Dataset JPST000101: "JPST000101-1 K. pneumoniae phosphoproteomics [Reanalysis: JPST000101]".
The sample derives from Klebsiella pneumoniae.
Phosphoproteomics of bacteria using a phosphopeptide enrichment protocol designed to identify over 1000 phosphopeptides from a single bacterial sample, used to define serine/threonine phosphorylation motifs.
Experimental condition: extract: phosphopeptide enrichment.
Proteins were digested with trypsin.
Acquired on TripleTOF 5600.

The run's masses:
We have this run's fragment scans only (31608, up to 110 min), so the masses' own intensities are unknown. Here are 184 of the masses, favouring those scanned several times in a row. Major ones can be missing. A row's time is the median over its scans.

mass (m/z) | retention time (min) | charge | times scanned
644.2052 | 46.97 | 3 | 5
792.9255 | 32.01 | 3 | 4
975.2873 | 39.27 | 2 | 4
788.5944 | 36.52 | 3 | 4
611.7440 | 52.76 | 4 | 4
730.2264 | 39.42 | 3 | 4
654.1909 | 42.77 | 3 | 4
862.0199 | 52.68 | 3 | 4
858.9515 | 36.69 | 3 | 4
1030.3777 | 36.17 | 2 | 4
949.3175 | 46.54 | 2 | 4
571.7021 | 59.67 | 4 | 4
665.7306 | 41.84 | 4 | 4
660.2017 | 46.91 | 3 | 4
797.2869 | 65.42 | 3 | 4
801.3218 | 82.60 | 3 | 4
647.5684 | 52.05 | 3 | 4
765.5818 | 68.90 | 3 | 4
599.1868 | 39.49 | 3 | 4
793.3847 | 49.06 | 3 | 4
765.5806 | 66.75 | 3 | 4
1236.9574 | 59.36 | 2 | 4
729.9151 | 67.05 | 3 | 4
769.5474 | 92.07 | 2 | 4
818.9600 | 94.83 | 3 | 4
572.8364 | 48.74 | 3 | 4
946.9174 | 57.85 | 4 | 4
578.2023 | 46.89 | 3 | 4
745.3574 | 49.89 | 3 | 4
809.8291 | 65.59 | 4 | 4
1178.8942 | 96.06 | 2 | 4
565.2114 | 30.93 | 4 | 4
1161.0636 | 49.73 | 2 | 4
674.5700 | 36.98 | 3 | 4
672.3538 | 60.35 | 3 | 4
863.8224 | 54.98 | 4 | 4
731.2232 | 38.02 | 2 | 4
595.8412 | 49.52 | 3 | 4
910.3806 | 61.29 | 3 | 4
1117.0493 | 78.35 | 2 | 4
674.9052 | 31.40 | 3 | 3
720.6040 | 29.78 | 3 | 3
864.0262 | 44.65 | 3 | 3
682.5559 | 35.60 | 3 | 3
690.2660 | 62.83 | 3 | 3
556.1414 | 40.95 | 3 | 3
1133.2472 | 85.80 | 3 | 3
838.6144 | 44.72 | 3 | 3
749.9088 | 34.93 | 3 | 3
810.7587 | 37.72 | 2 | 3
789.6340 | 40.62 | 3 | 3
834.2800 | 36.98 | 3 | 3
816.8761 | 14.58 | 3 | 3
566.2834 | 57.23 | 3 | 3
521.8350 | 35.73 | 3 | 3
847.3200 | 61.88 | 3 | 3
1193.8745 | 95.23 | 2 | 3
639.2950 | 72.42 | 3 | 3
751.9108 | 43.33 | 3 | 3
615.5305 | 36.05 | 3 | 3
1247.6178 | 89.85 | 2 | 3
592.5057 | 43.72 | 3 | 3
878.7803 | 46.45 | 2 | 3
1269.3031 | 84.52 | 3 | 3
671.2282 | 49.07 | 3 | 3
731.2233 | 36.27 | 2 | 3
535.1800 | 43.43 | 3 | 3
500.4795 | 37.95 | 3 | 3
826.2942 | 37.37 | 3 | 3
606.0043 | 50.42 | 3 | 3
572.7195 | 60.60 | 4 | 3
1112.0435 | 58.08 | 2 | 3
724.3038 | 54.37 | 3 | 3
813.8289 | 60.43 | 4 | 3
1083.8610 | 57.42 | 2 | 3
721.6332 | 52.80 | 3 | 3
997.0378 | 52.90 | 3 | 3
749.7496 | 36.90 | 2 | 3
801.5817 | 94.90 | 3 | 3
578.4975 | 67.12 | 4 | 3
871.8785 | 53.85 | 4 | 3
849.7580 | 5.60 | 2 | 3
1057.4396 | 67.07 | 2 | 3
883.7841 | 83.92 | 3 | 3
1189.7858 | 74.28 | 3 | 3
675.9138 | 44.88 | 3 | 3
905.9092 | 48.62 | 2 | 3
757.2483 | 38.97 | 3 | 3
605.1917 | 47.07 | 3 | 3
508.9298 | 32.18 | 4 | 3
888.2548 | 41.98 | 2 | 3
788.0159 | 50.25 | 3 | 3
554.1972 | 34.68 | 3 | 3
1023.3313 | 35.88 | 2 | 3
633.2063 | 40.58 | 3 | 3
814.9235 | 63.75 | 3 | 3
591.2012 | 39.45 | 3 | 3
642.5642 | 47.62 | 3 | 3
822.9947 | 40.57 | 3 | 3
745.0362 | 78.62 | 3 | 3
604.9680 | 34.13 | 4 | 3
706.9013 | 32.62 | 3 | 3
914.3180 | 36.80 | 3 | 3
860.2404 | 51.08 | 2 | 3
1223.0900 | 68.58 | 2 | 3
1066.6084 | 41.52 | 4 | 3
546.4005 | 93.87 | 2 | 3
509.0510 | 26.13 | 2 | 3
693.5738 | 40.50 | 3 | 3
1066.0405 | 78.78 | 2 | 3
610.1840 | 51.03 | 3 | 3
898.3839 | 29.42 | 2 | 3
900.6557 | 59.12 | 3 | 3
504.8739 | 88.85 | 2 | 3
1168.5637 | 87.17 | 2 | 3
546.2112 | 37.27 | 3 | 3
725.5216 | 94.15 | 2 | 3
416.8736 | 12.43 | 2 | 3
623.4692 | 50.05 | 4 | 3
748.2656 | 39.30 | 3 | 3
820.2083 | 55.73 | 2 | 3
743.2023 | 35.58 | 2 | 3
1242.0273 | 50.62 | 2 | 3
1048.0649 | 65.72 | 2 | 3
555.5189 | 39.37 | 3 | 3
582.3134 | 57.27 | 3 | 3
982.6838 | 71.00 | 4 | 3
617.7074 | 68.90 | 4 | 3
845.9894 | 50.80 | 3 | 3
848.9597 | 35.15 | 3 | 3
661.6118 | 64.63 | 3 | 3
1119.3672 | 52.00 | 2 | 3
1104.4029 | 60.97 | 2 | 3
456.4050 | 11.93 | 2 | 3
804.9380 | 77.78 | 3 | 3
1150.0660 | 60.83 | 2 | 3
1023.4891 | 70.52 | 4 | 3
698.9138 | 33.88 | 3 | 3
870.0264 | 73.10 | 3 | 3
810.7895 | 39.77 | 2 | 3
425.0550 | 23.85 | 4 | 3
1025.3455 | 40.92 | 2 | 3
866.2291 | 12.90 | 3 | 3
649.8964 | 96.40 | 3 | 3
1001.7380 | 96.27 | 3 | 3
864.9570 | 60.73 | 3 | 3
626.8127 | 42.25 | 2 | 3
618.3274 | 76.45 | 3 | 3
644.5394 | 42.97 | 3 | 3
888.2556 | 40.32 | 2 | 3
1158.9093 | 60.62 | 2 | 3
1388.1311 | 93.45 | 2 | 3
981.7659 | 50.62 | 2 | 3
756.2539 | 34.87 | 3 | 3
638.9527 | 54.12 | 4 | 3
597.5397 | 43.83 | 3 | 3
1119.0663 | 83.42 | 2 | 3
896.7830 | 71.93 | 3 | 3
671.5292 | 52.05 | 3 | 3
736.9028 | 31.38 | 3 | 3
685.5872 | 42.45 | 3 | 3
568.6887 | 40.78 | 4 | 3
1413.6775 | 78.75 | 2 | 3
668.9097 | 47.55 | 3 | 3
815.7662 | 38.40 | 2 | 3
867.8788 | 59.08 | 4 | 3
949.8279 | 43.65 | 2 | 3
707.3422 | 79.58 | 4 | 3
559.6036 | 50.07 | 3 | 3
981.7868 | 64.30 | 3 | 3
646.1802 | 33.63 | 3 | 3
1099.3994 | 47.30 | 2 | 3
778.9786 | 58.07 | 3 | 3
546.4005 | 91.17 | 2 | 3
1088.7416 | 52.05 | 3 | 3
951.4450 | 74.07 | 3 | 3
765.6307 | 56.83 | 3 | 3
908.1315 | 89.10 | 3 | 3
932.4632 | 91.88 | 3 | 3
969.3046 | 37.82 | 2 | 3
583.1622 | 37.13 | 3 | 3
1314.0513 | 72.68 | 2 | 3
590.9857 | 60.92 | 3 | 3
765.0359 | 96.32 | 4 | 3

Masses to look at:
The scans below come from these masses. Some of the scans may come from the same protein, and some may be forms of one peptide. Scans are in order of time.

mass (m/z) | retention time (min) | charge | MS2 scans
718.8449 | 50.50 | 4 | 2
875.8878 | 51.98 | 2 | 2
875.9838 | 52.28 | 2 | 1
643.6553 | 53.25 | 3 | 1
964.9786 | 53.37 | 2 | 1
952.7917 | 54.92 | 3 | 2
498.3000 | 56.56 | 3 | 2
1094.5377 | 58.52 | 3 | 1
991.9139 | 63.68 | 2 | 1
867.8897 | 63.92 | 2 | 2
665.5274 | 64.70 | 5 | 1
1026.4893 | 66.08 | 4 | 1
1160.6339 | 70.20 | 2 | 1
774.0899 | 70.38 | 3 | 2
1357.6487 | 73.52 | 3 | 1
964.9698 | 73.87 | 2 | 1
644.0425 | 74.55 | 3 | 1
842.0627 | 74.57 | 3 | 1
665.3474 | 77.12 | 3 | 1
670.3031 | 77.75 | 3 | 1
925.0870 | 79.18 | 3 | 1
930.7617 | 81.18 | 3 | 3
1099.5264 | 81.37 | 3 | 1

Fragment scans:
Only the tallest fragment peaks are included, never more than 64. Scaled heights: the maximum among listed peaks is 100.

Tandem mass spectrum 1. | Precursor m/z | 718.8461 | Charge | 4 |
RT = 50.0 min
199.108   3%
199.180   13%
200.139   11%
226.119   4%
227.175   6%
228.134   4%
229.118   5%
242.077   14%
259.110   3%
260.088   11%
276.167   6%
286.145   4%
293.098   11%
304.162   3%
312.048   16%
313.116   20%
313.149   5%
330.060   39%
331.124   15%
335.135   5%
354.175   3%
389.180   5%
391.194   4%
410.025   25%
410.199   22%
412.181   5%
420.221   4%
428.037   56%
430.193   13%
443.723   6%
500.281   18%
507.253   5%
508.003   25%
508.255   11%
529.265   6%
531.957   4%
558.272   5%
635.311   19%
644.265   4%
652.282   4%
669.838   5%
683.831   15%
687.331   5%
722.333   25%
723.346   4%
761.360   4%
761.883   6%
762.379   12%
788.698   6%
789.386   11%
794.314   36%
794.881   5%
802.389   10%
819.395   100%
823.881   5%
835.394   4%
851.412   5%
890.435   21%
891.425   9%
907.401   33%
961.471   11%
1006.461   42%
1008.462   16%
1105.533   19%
Interpreted peaks: 313.15 -> int(NPT) | 410.20 -> y9++ | 420.22 -> y4+ | 507.25 -> y5+ | 635.31 -> y7+ | 761.36 -> y17-H2O++ | 819.40 -> y9+ | 890.44 -> y10+ | 961.47 -> y11+
Peptide: GNPTVEAEVHLEGGFVGM[Oxidation]AAAPSGASTGSR
Posterior probability: 0.60

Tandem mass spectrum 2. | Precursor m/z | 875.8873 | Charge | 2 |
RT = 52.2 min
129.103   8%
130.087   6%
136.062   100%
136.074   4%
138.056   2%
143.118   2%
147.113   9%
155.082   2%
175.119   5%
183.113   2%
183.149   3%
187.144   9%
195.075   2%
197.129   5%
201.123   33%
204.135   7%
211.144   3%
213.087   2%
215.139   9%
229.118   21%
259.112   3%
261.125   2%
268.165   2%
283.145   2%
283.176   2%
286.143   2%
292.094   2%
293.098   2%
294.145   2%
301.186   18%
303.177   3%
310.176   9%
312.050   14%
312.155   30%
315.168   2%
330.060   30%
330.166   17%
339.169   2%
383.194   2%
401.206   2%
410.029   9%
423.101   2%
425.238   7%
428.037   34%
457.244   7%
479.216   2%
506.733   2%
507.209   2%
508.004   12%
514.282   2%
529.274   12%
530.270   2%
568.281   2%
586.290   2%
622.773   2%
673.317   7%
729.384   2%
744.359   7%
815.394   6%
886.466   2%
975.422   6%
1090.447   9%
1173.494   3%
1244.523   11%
Interpreted peaks: 129.10 -> y1-H2O+ | 130.09 -> y1-NH3+ | 136.07 -> Y immonium | 147.11 -> y1+ | 201.12 -> a2+ | 229.12 -> b2+ | 310.18 -> y2+ | 312.16 -> b3-H2O+ | 330.17 -> b3+ | 423.10 -> int(M[Oxidation]DC[Carbamidomethyl]) | 425.24 -> b4-H2O+ | 457.24 -> y3+ | 479.22 -> y8-H2O++ | 514.28 -> b5+ | 568.28 -> y4-H2O+ | 586.29 -> y4+ | 673.32 -> y5+ | 744.36 -> y6+ | 815.39 -> y7+ | 975.42 -> y8+ | 1090.45 -> y9+ | 1173.49 -> y10-CH4SO+ | 1244.52 -> y11-CH4SO+
Peptide: DITLAM[Oxidation]DC[Carbamidomethyl]AASEFYK
Posterior probability: 0.99

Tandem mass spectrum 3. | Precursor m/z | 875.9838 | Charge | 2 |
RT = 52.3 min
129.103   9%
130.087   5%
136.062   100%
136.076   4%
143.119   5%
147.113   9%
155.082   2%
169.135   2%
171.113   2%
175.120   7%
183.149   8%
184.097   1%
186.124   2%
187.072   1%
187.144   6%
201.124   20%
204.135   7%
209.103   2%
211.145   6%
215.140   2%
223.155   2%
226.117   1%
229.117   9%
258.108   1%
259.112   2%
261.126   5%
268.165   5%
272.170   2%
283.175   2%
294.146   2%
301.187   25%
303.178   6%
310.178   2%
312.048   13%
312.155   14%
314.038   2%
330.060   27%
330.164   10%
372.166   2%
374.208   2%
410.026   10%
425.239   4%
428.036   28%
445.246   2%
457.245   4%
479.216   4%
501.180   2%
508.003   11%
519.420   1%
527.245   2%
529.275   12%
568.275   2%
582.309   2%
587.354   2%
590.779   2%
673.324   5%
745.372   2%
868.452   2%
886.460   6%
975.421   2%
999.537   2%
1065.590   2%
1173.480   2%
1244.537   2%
Interpreted peaks: 129.10 -> y1-H2O+ | 130.09 -> y1-NH3+ | 136.08 -> Y immonium | 143.12 -> a2+ | 147.11 -> y1+ | 171.11 -> b2+ | 186.12 -> y2-H2O+ | 204.14 -> y2+ | 268.17 -> b3+ | 283.18 -> y3-H2O+ | 301.19 -> y3+ | 868.45 -> y9-H2O+ | 886.46 -> y9+ | 999.54 -> y10+
Peptide: GLPLYAHIAELNGTPGK
Posterior probability: 0.90

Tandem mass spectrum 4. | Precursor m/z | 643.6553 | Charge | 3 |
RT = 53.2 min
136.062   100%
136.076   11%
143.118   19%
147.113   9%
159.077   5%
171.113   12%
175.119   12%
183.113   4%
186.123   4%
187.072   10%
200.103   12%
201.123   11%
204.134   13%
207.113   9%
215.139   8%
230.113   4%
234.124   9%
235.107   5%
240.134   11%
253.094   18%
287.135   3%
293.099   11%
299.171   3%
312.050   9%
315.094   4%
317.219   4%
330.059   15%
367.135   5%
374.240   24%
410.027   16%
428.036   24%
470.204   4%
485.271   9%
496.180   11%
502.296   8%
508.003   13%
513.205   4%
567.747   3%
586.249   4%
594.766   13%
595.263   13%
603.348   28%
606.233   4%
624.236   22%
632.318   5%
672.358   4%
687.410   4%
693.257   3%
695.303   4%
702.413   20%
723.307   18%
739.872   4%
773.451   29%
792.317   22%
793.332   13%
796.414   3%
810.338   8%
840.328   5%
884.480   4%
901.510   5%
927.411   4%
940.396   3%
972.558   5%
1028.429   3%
Interpreted peaks: 147.11 -> y1+ | 186.12 -> y2-H2O+ | 204.13 -> y2+ | 253.09 -> b2+ | 287.14 -> int(TQG) | 299.17 -> int(QAV) | 317.22 -> y3+ | 367.14 -> b3+ | 374.24 -> y4+ | 470.20 -> b8-H2O++ | 485.27 -> y5-NH3+ | 496.18 -> b4+ | 502.30 -> y5+ | 603.35 -> y6+ | 606.23 -> b5-H2O+ | 624.24 -> b5+ | 702.41 -> y7+ | 723.31 -> b6+ | 773.45 -> y8+ | 810.34 -> b7+ | 884.48 -> y9-NH3+ | 901.51 -> y9+ | 972.56 -> y10+
Peptide: DHNEQVSFAQAVTQGLGK
Posterior probability: 0.99

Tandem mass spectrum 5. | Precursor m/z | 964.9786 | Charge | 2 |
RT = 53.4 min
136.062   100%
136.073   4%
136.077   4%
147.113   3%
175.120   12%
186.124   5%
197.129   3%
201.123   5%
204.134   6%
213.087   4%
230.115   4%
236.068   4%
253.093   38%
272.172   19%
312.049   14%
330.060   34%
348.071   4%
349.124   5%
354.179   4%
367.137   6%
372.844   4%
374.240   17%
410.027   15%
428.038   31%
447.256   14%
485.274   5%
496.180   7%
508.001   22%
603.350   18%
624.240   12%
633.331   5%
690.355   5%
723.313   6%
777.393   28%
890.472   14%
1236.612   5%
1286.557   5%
The same neutral mass as scan 4, in a different charge state and at about the same time. The peaks in common include that scan's b3+, b4+, b5+, b6+, y1+, y2+, y4+ and y6+.
Interpreted peaks: 147.11 -> y1+ | 186.12 -> y2-H2O+ | 204.13 -> y2+ | 253.09 -> b2+ | 349.12 -> b3-H2O+ | 367.14 -> b3+ | 374.24 -> y4+ | 485.27 -> y5-NH3+ | 496.18 -> b4+ | 603.35 -> y6+ | 624.24 -> b5+ | 723.31 -> b6+
Peptide: DHNEQVSFAQAVTQGLGK
Posterior probability: 0.99

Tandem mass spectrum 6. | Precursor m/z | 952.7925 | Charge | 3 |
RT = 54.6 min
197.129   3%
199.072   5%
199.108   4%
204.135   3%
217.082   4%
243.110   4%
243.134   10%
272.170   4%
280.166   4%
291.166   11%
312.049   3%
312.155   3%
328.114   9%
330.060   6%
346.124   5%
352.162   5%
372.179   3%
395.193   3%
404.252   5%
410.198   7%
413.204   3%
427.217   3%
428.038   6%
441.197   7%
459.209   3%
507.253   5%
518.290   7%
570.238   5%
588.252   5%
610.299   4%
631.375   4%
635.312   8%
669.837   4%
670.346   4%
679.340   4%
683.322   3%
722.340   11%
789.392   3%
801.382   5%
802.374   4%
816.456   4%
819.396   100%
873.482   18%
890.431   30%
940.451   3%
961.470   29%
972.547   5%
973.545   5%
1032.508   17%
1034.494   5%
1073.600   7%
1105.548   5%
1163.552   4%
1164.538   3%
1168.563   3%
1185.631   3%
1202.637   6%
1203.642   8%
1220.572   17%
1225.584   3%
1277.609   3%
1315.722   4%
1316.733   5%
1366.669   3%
Interpreted peaks: 199.11 -> int(PT) | 243.13 -> int(LE) | 352.16 -> b4-H2O+ | 410.20 -> y9++ | 427.22 -> int(PTVE) | 507.25 -> y5+ | 635.31 -> y7+ | 722.34 -> y8+ | 801.38 -> y9-H2O+ | 802.37 -> y9-NH3+ | 819.40 -> y9+ | 890.43 -> y10+ | 961.47 -> y11+ | 1032.51 -> y12+ | 1034.49 -> b10+ | 1163.55 -> y13+ | 1220.57 -> y14+
Peptide: GNPTVEAEVHLEGGFVGMAAAPSGASTGSR
Posterior probability: 0.90
Likely interfering peptide: ESELEIETVGGQLNISGK [z=2] - 204.14 -> y2+ | 217.08 -> b2+ | 291.17 -> y3+ | 346.12 -> b3+ | 404.25 -> y4+ | 459.21 -> b4+ | 518.29 -> y5+ | 588.25 -> b5+ | 631.38 -> y6+ | 816.46 -> y8+ | 873.48 -> y9+ | 972.55 -> y10+ | 1073.60 -> y11+ | 1202.64 -> y12+ | 1315.72 -> y13+

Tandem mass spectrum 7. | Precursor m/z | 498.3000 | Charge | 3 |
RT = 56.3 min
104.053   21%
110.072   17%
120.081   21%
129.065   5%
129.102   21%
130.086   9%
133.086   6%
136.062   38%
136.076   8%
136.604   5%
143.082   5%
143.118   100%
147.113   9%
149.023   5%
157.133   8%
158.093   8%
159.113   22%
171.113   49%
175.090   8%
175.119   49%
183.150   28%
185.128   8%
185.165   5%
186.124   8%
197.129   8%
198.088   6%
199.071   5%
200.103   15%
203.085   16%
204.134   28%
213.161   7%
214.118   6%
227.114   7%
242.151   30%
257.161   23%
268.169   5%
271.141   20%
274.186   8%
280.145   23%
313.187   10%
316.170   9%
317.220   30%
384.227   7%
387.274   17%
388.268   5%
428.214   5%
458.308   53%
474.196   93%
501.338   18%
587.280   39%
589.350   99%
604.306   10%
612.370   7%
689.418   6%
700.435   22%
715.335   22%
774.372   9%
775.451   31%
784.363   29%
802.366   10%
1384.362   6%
Interpreted peaks: 129.10 -> y1-H2O+ | 130.09 -> y1-NH3+ | 143.12 -> a2+ | 147.11 -> y1+ | 159.11 -> y3++ | 171.11 -> b2+ | 186.12 -> y2-H2O+ | 204.13 -> y2+ | 242.15 -> b3+ | 271.14 -> int(VNG) | 313.19 -> b4+ | 317.22 -> y3+ | 384.23 -> int(IAQA) | 501.34 -> y5+ | 612.37 -> y6-NH3+ | 700.44 -> y7+ | 775.45 -> b9-H2O+
Peptide: AVAAVNGPIAQAILGK
Posterior probability: 0.99
Likely interfering peptide: SRDDLQSVMALVR [z=3] - 175.12 -> y1+ | 274.19 -> y2+ | 387.27 -> y3+ | 458.31 -> y4+ | 474.20 -> b4+ | 587.28 -> b5+ | 589.35 -> y5+ | 715.34 -> b6+ | 802.37 -> b7+

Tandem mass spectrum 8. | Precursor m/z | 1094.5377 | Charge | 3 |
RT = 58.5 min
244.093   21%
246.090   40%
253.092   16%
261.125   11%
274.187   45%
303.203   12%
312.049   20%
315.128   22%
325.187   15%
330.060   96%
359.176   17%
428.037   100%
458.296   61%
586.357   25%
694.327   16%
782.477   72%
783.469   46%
Interpreted peaks: 244.09 -> int(GGE) | 246.09 -> b2+ | 325.19 -> int(QPV) | 359.18 -> b3+ | 458.30 -> y4+ | 586.36 -> y6+ | 782.48 -> y8+
Peptide: MNIINGGEHADNNVDIQEFM[Oxidation]IQPVGAPTLK
Posterior probability: 0.60

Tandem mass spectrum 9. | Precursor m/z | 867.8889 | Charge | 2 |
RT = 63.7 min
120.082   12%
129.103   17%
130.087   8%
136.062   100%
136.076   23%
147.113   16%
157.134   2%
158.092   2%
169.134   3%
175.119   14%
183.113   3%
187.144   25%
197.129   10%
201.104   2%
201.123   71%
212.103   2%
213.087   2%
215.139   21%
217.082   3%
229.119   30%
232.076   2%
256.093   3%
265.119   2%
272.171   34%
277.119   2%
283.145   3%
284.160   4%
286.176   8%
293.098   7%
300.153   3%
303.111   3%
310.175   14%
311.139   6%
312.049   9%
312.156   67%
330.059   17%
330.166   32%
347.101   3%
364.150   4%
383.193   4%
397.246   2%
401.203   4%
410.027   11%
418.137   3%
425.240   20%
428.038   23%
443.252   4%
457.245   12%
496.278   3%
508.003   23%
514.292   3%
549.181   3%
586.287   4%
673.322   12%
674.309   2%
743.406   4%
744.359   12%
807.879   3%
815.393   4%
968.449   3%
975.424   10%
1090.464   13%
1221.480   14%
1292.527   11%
Against scan 2, the neutral mass is about 16.00 Da lighter. The peaks in common include that scan's y2+, y3+, y4+, y5+, y6+, y7+, y8+ and y9+.
Interpreted peaks: 120.08 -> F immonium | 129.10 -> y1-H2O+ | 130.09 -> y1-NH3+ | 136.08 -> Y immonium | 147.11 -> y1+ | 187.14 -> int(IT-CO) | 197.13 -> int(IT-H2O) | 201.12 -> a2+ | 215.14 -> int(IT) | 217.08 -> int(SE) | 229.12 -> b2+ | 232.08 -> int(C[Carbamidomethyl]A) | 277.12 -> int(EF) | 283.15 -> int(FY-CO) | 286.18 -> int(TLA) | 303.11 -> int(C[Carbamidomethyl]AA) | 310.18 -> y2+ | 311.14 -> int(FY) | 312.16 -> b3-H2O+ | 330.17 -> b3+ | 347.10 -> int(DC[Carbamidomethyl]A) | 364.15 -> int(SEF) | 418.14 -> int(DC[Carbamidomethyl]AA) | 425.24 -> b4-H2O+ | 443.25 -> b4+ | 457.25 -> y3+ | 496.28 -> b5-H2O+ | 514.29 -> b5+ | 586.29 -> y4+ | 673.32 -> y5+ | 744.36 -> y6+ | 815.39 -> y7+ | 975.42 -> y8+ | 1090.46 -> y9+ | 1221.48 -> y10+ | 1292.53 -> y11+
Peptide: DITLAMDC[Carbamidomethyl]AASEFYK
Posterior probability: 0.99

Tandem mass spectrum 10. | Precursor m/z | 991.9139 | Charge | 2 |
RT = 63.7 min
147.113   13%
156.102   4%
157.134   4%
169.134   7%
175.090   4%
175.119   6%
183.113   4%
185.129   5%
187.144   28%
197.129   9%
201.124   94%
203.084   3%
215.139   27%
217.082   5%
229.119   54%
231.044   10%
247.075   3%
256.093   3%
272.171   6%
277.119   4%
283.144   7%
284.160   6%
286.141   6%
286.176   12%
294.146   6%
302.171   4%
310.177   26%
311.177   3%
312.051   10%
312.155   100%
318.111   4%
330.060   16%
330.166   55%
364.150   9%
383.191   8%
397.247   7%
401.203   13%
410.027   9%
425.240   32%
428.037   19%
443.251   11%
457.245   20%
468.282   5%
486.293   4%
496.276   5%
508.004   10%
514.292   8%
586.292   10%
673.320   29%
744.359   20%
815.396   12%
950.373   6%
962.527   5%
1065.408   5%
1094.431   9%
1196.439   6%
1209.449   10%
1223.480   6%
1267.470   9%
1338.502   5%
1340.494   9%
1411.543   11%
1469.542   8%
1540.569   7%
Against scan 9, this peptide measures about 248.05 Da heavier. Recurring here: scan 9's b5+, y1+, y2+, y3+, y4+, y5+, y6+ and y7+. Moved by the same mass: that scan's y8+ to 1223.48, y9+ to 1338.50, y10+ to 1469.54, y11+ to 1540.57.
Interpreted peaks: 147.11 -> y1+ | 157.13 -> int(LA-CO) | 175.09 -> int(AM-CO) | 185.13 -> int(LA) | 187.14 -> int(IT-CO) | 197.13 -> int(IT-H2O) | 201.12 -> a2+ | 203.08 -> int(AM) | 215.14 -> int(IT) | 217.08 -> int(SE) | 229.12 -> b2+ | 247.08 -> int(MD) | 277.12 -> int(EF) | 286.18 -> int(TLA) | 302.17 -> a3+ | 310.18 -> y2+ | 312.16 -> b3-H2O+ | 318.11 -> int(AMD) | 330.17 -> b3+ | 364.15 -> int(SEF) | 425.24 -> b4-H2O+ | 443.25 -> b4+ | 457.25 -> y3+ | 486.29 -> a5+ | 496.28 -> b5-H2O+ | 514.29 -> b5+ | 586.29 -> y4+ | 673.32 -> y5+ | 744.36 -> y6+ | 815.40 -> y7+ | 1223.48 -> y8+ | 1338.50 -> y9+ | 1469.54 -> y10+ | 1540.57 -> y11+
Peptide: DITLAMDC[Glutathione]AASEFYK
Posterior probability: 0.90

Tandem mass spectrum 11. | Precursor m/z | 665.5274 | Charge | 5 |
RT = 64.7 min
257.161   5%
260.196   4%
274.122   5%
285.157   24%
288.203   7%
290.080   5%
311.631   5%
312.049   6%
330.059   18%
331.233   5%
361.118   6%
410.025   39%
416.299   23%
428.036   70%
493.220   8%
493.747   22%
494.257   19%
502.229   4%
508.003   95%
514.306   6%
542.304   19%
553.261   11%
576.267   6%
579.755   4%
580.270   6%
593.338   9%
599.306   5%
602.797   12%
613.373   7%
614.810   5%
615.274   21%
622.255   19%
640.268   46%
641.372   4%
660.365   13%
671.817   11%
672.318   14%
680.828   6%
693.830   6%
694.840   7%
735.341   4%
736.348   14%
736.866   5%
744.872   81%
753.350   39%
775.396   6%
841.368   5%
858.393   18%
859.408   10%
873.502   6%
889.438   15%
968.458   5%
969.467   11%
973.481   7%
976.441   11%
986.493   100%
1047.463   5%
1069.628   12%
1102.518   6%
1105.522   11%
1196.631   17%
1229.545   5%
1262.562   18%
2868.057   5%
Interpreted peaks: 257.16 -> y4-H2O++ | 311.63 -> b6-H2O++ | 361.12 -> int(C[Carbamidomethyl]EA) | 416.30 -> y3+ | 493.22 -> b5-H2O+ | 493.75 -> y8++ | 514.31 -> y4-NH3+ | 622.26 -> b6-H2O+ | 640.27 -> b6+ | 660.37 -> y5+ | 735.34 -> b7-H2O+ | 753.35 -> b7+ | 775.40 -> y6+ | 889.44 -> y7+ | 969.47 -> y8-NH3+ | 986.49 -> y8+ | 1196.63 -> y10+
Peptide: HATNSELLC[Carbamidomethyl]EAFLHAFTGQPLPNDEDLRK
Posterior probability: 0.90

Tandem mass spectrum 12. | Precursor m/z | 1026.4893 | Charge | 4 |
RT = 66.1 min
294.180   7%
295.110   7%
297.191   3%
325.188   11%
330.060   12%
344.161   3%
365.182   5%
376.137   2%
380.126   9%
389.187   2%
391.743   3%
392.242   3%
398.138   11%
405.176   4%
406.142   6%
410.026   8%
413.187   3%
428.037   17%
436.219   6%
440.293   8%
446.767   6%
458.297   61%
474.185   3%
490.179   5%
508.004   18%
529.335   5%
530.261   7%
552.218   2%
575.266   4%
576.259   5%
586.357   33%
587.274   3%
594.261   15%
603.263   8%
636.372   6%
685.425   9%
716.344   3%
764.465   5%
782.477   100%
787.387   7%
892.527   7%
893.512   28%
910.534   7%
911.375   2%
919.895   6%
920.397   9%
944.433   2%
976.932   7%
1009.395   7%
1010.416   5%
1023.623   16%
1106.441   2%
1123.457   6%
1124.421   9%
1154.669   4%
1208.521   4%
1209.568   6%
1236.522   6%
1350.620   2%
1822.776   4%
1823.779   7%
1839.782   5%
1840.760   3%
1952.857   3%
Interpreted peaks: 294.18 -> int(PVP) | 325.19 -> int(QPV) | 344.16 -> int(M[Oxidation]PV) | 376.14 -> int(PMM[Oxidation]) | 380.13 -> b3-H2O+ | 391.74 -> y8++ | 392.24 -> y8++ M+1 | 398.14 -> b3+ | 405.18 -> int(QEF) | 446.77 -> y9-H2O++ | 458.30 -> y4+ | 490.18 -> int(PMM[Oxidation]N) | 529.34 -> y5+ | 530.26 -> b5-CH4SO+ | 586.36 -> y6+ | 594.26 -> b5+ | 603.26 -> int(PMM[Oxidation]NI) | 685.43 -> y7+ | 716.34 -> int(PMM[Oxidation]NII) | 764.47 -> y8-H2O+ | 782.48 -> y8+ | 892.53 -> y9-H2O+ | 893.51 -> y9-NH3+ | 910.53 -> y9+ | 1023.62 -> y10+ | 1154.67 -> y11+
Peptide: YSM[Oxidation]PVPMM[Oxidation]NIINGGEHADNNVDIQEFMIQPVGAPTLK
Posterior probability: 0.40
Close rivals: YSM[Oxidation]PVPM[Oxidation]MNIINGGEHADNNVDIQEFMIQPVGAPTLK [0.25]; YSM[Oxidation]PVPMMNIINGGEHADNNVDIQEFM[Oxidation]IQPVGAPTLK [0.20]

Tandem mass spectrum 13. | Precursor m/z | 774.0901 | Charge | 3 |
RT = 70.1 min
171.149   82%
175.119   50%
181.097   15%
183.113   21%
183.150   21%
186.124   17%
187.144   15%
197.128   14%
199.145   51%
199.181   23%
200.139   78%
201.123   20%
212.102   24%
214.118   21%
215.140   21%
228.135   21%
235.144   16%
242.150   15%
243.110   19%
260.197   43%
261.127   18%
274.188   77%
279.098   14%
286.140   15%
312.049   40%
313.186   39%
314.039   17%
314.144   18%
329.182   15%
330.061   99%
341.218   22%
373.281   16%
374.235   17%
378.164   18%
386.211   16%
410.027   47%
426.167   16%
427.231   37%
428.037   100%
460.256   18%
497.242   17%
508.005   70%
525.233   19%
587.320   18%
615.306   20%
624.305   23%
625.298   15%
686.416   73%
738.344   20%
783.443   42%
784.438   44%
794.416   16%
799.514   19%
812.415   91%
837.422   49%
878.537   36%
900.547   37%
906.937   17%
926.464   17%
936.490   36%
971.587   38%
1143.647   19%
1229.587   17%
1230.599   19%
Interpreted peaks: 171.15 -> a2+ | 187.14 -> y3++ | 199.15 -> b2+ | 260.20 -> y2+ | 313.19 -> int(VNV) | 314.14 -> int(NQA) | 329.18 -> int(TLN) | 341.22 -> int(VIQ) | 373.28 -> y3+ | 378.16 -> int(VYD) | 426.17 -> int(YDF) | 427.23 -> int(LNQA) | 460.26 -> int(FVNV) | 525.23 -> int(VYDF) | 624.31 -> b5+ | 686.42 -> y6+ | 799.51 -> y7+ | 837.42 -> b7+ | 900.55 -> y8+ | 936.49 -> b8+ | 971.59 -> y9+ | 1143.65 -> y11+
Peptide: VVYDFVNVIQGDATLNQALIK
Posterior probability: 0.99

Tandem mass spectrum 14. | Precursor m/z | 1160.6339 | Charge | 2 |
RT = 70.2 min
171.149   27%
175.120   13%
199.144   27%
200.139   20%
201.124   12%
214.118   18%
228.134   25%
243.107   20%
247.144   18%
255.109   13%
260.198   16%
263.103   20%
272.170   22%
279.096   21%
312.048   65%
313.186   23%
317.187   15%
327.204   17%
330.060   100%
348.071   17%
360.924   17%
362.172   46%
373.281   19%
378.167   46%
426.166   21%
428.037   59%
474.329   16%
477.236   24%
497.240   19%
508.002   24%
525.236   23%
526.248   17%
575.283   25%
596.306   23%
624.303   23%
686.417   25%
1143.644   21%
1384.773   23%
The same neutral mass as scan 13, at another charge and at about the same time. The peaks in common include scan 13's b2+, b5+, y2+, y3+, y6+ and y11+.
Interpreted peaks: 171.15 -> a2+ | 199.14 -> b2+ | 260.20 -> y2+ | 313.19 -> int(VNV) | 327.20 -> int(NVI) | 362.17 -> int(DFV) | 373.28 -> y3+ | 378.17 -> int(VYD) | 426.17 -> int(YDF) | 477.24 -> b4+ | 525.24 -> int(VYDF) | 596.31 -> a5+ | 624.30 -> b5+ | 686.42 -> y6+ | 1143.64 -> y11+ | 1384.77 -> y13+
Peptide: VVYDFVNVIQGDATLNQALIK
Posterior probability: 0.90

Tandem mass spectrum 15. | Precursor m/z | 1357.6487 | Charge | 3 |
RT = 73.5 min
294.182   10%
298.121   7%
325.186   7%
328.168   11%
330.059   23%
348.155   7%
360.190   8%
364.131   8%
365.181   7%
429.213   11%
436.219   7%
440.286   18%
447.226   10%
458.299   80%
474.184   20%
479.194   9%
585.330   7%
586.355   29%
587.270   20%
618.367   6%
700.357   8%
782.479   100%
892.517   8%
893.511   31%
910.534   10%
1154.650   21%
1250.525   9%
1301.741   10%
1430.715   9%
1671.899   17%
Interpreted peaks: 294.18 -> int(PVP) | 325.19 -> int(QPV) | 328.17 -> int(MPV) | 364.13 -> b3-H2O+ | 440.29 -> y4-H2O+ | 458.30 -> y4+ | 474.18 -> int(PMMN) | 479.19 -> b4+ | 586.36 -> y6+ | 587.27 -> int(PMMNI) | 782.48 -> y8+ | 892.52 -> y9-H2O+ | 893.51 -> y9-NH3+ | 910.53 -> y9+ | 1154.65 -> y11+ | 1301.74 -> y12+ | 1671.90 -> y15+
Peptide: YSMPVPMMNIINGGEHADNNVDIQEFMIQPVGAPTLK
Posterior probability: 0.60

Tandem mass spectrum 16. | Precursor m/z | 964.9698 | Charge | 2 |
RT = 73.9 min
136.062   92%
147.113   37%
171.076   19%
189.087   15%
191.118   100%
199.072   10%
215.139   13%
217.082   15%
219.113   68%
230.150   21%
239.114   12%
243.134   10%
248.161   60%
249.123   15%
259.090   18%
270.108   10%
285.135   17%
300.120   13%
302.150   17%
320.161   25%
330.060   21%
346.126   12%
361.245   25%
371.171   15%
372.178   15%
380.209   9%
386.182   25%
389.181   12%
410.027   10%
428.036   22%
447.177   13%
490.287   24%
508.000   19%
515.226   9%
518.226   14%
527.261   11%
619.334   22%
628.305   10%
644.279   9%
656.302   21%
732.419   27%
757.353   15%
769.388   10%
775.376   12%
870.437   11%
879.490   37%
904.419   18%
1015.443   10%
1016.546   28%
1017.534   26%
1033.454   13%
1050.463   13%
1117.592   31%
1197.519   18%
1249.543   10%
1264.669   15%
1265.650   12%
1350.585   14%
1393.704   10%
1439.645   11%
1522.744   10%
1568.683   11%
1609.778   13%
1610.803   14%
Interpreted peaks: 147.11 -> y1+ | 171.08 -> int(TS-H2O) | 189.09 -> int(TS) | 191.12 -> a2+ | 199.07 -> int(SE-H2O) | 215.14 -> int(LT) | 217.08 -> int(SE) | 219.11 -> b2+ | 230.15 -> y2-H2O+ | 239.11 -> int(TH) | 243.13 -> int(LE) | 248.16 -> y2+ | 249.12 -> int(FT) | 259.09 -> int(EE) | 285.14 -> int(HF) | 302.15 -> b3-H2O+ | 320.16 -> b3+ | 346.13 -> int(SEE) | 361.25 -> y3+ | 372.18 -> int(LEE) | 386.18 -> int(FTH) | 389.18 -> b4-H2O+ | 490.29 -> y4+ | 515.23 -> int(EFTH) | 518.23 -> b5-H2O+ | 527.26 -> int(HFLE) | 619.33 -> y5+ | 732.42 -> y6+ | 879.49 -> y7+ | 1016.55 -> y8+ | 1050.46 -> b9+ | 1117.59 -> y9+ | 1197.52 -> b10+ | 1264.67 -> y10+ | 1393.70 -> y11+ | 1439.65 -> b12+ | 1522.74 -> y12+ | 1568.68 -> b13+ | 1609.78 -> y13+
Peptide: AFTSEEFTHFLEELTK
Posterior probability: 0.99

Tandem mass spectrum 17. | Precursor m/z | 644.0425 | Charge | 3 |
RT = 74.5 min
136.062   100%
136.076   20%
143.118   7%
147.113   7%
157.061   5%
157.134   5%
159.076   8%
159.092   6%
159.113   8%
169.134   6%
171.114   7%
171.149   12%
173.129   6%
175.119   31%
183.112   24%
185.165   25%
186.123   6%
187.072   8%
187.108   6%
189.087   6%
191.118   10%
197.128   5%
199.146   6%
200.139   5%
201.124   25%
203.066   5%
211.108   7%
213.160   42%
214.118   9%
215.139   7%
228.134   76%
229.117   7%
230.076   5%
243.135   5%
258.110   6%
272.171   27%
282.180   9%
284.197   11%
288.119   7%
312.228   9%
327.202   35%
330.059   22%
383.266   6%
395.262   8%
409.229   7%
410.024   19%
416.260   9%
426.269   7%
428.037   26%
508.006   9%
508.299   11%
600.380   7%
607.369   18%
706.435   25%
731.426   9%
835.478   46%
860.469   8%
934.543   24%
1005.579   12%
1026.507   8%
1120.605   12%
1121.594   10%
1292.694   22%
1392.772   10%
Interpreted peaks: 175.12 -> y1+ | 200.14 -> a2+ | 211.11 -> b2-NH3+ | 228.13 -> b2+ | 258.11 -> int(ADA) | 272.17 -> y2+ | 288.12 -> int(TAD) | 312.23 -> int(VLV) | 327.20 -> b3+ | 409.23 -> y3+ | 426.27 -> int(NVLV) | 508.30 -> y4+ | 607.37 -> y5+ | 706.44 -> y6+ | 835.48 -> y7+ | 934.54 -> y8+ | 1005.58 -> y9+ | 1120.61 -> y10+ | 1292.69 -> y12+
Peptide: INVLVVTADAVEVVVHPR
Posterior probability: 0.99
Likely interfering peptide: DNGAVSEPVVVEMAIGALR [z=3] - 230.08 -> b2+ | 416.26 -> y4+ | 600.38 -> y6+ | 731.43 -> y7+ | 860.47 -> y8+

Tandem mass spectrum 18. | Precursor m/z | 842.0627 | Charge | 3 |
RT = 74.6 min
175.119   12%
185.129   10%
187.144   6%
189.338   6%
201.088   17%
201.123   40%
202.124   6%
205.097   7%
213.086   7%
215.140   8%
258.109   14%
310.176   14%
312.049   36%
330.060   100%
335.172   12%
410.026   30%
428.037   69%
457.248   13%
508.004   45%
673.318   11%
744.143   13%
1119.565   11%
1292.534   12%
Relative to scan 9, the neutral mass is about 789.40 Da heavier. The peaks in common include that scan's y2+, y3+, y5+ and y11+. Shifted by that mass: scan 9's b3+ to 1119.57 (b11+ here).
Interpreted peaks: 310.18 -> y2+ | 457.25 -> y3+ | 673.32 -> y5+ | 1119.57 -> b11+ | 1292.53 -> y11+
Peptide: AAGYELGKDITLAMDC[Carbamidomethyl]AASEFYK
Posterior probability: 0.60

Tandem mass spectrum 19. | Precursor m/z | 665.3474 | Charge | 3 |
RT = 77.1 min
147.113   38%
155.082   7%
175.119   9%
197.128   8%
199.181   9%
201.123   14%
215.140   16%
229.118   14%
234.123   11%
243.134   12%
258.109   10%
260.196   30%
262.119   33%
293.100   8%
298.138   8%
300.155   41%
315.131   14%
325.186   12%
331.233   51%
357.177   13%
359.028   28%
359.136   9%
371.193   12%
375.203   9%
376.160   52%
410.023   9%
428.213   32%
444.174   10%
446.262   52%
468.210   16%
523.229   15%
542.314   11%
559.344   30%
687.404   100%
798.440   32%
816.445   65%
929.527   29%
Interpreted peaks: 147.11 -> y1+ | 201.12 -> int(SL) | 215.14 -> int(LE-CO) | 229.12 -> int(ID) | 234.12 -> a2+ | 243.13 -> int(LE) | 258.11 -> int(EGA) | 260.20 -> y2+ | 262.12 -> b2+ | 300.16 -> int(LEG) | 331.23 -> y3+ | 357.18 -> int(GAID) | 359.14 -> b3-NH3+ | 371.19 -> int(LEGA) | 375.20 -> int(NFI) | 376.16 -> b3+ | 446.26 -> y4+ | 523.23 -> b4+ | 542.31 -> y5-NH3+ | 559.34 -> y5+ | 687.40 -> y7+ | 798.44 -> y8-H2O+ | 816.45 -> y8+ | 929.53 -> y9+
Peptide: FNNFINDSLLEGAIDALK
Posterior probability: 0.99

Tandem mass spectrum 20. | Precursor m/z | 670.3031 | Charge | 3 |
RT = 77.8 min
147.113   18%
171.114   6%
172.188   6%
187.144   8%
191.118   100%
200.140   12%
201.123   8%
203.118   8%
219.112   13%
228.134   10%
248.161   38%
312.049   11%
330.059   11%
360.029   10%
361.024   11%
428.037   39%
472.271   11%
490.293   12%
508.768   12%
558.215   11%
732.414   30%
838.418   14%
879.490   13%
Against scan 16, the neutral mass is about 79.96 Da heavier. Shared peaks include scan 16's b2+, y1+, y2+, y4+, y6+ and y7+.
Interpreted peaks: 147.11 -> y1+ | 191.12 -> a2+ | 219.11 -> b2+ | 248.16 -> y2+ | 472.27 -> y4-H2O+ | 490.29 -> y4+ | 508.77 -> y8++ | 732.41 -> y6+ | 879.49 -> y7+
Peptide: AFTS[Phospho]EEFTHFLEELTK
Posterior probability: 0.50
Close rivals: AFT[Phospho]SEEFTHFLEELTK [0.25]; AFTSEEFT[Phospho]HFLEELTK [0.10]

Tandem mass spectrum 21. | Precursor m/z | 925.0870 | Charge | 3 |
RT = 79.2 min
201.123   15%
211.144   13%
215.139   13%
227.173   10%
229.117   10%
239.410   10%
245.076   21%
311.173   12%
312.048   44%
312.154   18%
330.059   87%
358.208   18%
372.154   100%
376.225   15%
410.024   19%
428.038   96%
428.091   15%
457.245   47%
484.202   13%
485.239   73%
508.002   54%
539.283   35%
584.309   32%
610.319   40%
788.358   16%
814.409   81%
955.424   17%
Interpreted peaks: 201.12 -> int(SI) | 211.14 -> int(PI) | 229.12 -> int(LD) | 245.08 -> int(ED) | 358.21 -> y3-H2O+ | 372.15 -> b3+ | 457.25 -> a4+ | 485.24 -> b4+ | 539.28 -> y4+ | 584.31 -> b5+ | 610.32 -> y5+ | 814.41 -> y7+
Peptide: [Gln->pyro-Glu]-QYPIVSIEDGLDESDWEGFAYQTK
Posterior probability: 0.90

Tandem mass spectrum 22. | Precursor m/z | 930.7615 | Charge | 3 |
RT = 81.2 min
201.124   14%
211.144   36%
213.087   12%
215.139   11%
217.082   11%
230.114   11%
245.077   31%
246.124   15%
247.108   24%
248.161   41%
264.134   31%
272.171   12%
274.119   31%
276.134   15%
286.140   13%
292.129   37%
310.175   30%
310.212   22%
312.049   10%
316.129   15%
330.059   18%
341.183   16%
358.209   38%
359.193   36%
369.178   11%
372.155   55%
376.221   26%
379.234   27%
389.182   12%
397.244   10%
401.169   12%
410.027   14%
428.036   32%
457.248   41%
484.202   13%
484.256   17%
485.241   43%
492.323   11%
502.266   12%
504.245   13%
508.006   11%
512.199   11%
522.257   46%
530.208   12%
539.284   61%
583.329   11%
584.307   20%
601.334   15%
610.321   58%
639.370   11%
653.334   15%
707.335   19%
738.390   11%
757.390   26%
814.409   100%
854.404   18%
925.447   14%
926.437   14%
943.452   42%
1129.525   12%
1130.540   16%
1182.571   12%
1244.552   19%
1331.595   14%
Relative to scan 21, the neutral mass is about 17.02 Da heavier. Shared peaks include that scan's y4+, y5+ and y7+. Moved by the same mass: that scan's b3+ to 389.18, b4+ to 502.27, b5+ to 601.33.
Interpreted peaks: 201.12 -> int(SI) | 211.14 -> int(PI) | 217.08 -> int(ES) | 230.11 -> int(QT) | 245.08 -> int(ED) | 248.16 -> y2+ | 264.13 -> a2+ | 274.12 -> b2-H2O+ | 276.13 -> int(GFA) | 286.14 -> int(DGL) | 292.13 -> b2+ | 310.21 -> int(PIV) | 316.13 -> int(WE) | 358.21 -> y3-H2O+ | 359.19 -> y3-NH3+ | 372.16 -> b3-NH3+ | 376.22 -> y3+ | 389.18 -> b3+ | 397.24 -> int(PIVS) | 401.17 -> int(DGLD) | 484.26 -> b4-H2O+ | 485.24 -> b4-NH3+ | 502.27 -> b4+ | 522.26 -> y4-NH3+ | 539.28 -> y4+ | 583.33 -> b5-H2O+ | 584.31 -> b5-NH3+ | 601.33 -> b5+ | 610.32 -> y5+ | 639.37 -> int(PIVSIE) | 757.39 -> y6+ | 814.41 -> y7+ | 925.45 -> y8-H2O+ | 926.44 -> y8-NH3+ | 943.45 -> y8+ | 1129.53 -> y9+ | 1244.55 -> y10+ | 1331.60 -> y11+
Peptide: QYPIVSIEDGLDESDWEGFAYQTK
Posterior probability: 0.99

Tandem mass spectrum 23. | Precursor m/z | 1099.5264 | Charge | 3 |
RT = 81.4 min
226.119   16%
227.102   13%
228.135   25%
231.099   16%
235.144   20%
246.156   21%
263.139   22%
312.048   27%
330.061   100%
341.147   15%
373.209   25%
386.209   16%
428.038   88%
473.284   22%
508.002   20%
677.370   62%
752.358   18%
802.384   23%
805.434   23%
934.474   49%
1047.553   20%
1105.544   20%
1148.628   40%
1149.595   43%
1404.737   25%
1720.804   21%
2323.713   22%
Interpreted peaks: 246.16 -> y2+ | 473.28 -> y4+ | 677.37 -> y6+ | 752.36 -> b8-H2O+ | 805.43 -> y7+ | 934.47 -> y8+ | 1047.55 -> y9+ | 1148.63 -> y10+ | 1404.74 -> y12+
Peptide: NPSLEASAIDDIYWGC[Carbamidomethyl]VQQTLEQGFNIAR isolated at M+1
Posterior probability: 0.85

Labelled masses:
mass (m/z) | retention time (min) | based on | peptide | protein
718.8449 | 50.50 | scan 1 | GNPTVEAEVHLEGGFVGM[Oxidation]AAAPSGASTGSR (uncertain) | eno, if the peptide is right
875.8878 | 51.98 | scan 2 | DITLAM[Oxidation]DC[Carbamidomethyl]AASEFYK | eno
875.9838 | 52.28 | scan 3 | GLPLYAHIAELNGTPGK | eno
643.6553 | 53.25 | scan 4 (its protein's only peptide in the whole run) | DHNEQVSFAQAVTQGLGK | thrC (rests on one peptide)
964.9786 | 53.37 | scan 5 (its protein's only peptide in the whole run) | DHNEQVSFAQAVTQGLGK | thrC (rests on one peptide)
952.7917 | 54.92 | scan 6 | GNPTVEAEVHLEGGFVGMAAAPSGASTGSR | eno
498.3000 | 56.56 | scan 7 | AVAAVNGPIAQAILGK | eno
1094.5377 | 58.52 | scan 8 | MNIINGGEHADNNVDIQEFM[Oxidation]IQPVGAPTLK (uncertain) | eno, if the peptide is right
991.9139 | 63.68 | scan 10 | DITLAMDC[Glutathione]AASEFYK | eno
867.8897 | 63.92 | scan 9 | DITLAMDC[Carbamidomethyl]AASEFYK | eno
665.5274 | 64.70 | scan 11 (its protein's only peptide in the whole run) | HATNSELLC[Carbamidomethyl]EAFLHAFTGQPLPNDEDLRK | metJ (rests on one peptide)
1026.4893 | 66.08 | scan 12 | YSM[Oxidation]PVPMM[Oxidation]NIINGGEHADNNVDIQEFMIQPVGAPTLK (site uncertain) | eno
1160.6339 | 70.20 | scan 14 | VVYDFVNVIQGDATLNQALIK | minD
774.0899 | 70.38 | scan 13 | VVYDFVNVIQGDATLNQALIK | minD
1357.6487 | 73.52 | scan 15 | YSMPVPMMNIINGGEHADNNVDIQEFMIQPVGAPTLK (uncertain) | eno, if the peptide is right
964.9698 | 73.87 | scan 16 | AFTSEEFTHFLEELTK | eno
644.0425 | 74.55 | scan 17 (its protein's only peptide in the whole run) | INVLVVTADAVEVVVHPR | Pyridoxal kinase (A0A2X3ITK9) (rests on one peptide)
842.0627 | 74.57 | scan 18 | AAGYELGKDITLAMDC[Carbamidomethyl]AASEFYK (uncertain) | eno, if the peptide is right
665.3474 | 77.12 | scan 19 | FNNFINDSLLEGAIDALK | ribH
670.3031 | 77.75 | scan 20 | AFTS[Phospho]EEFTHFLEELTK (site uncertain) | eno
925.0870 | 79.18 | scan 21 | [Gln->pyro-Glu]-QYPIVSIEDGLDESDWEGFAYQTK | eno
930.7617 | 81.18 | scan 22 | QYPIVSIEDGLDESDWEGFAYQTK | eno
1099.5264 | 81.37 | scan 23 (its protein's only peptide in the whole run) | NPSLEASAIDDIYWGC[Carbamidomethyl]VQQTLEQGFNIAR isolated at M+1 | fadA (rests on one peptide)

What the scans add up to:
- Scans 2, 3, 6, 7, 9, 10, 12, 16, 20, 21 and 22: 7 peptides of Enolase (eno, A6TD53). These scans cover residues 17-46, 67-82, 127-180, 240-254 and 267-306 of its 432 residues. Scans 1, 8, 15 and 18 may belong here too.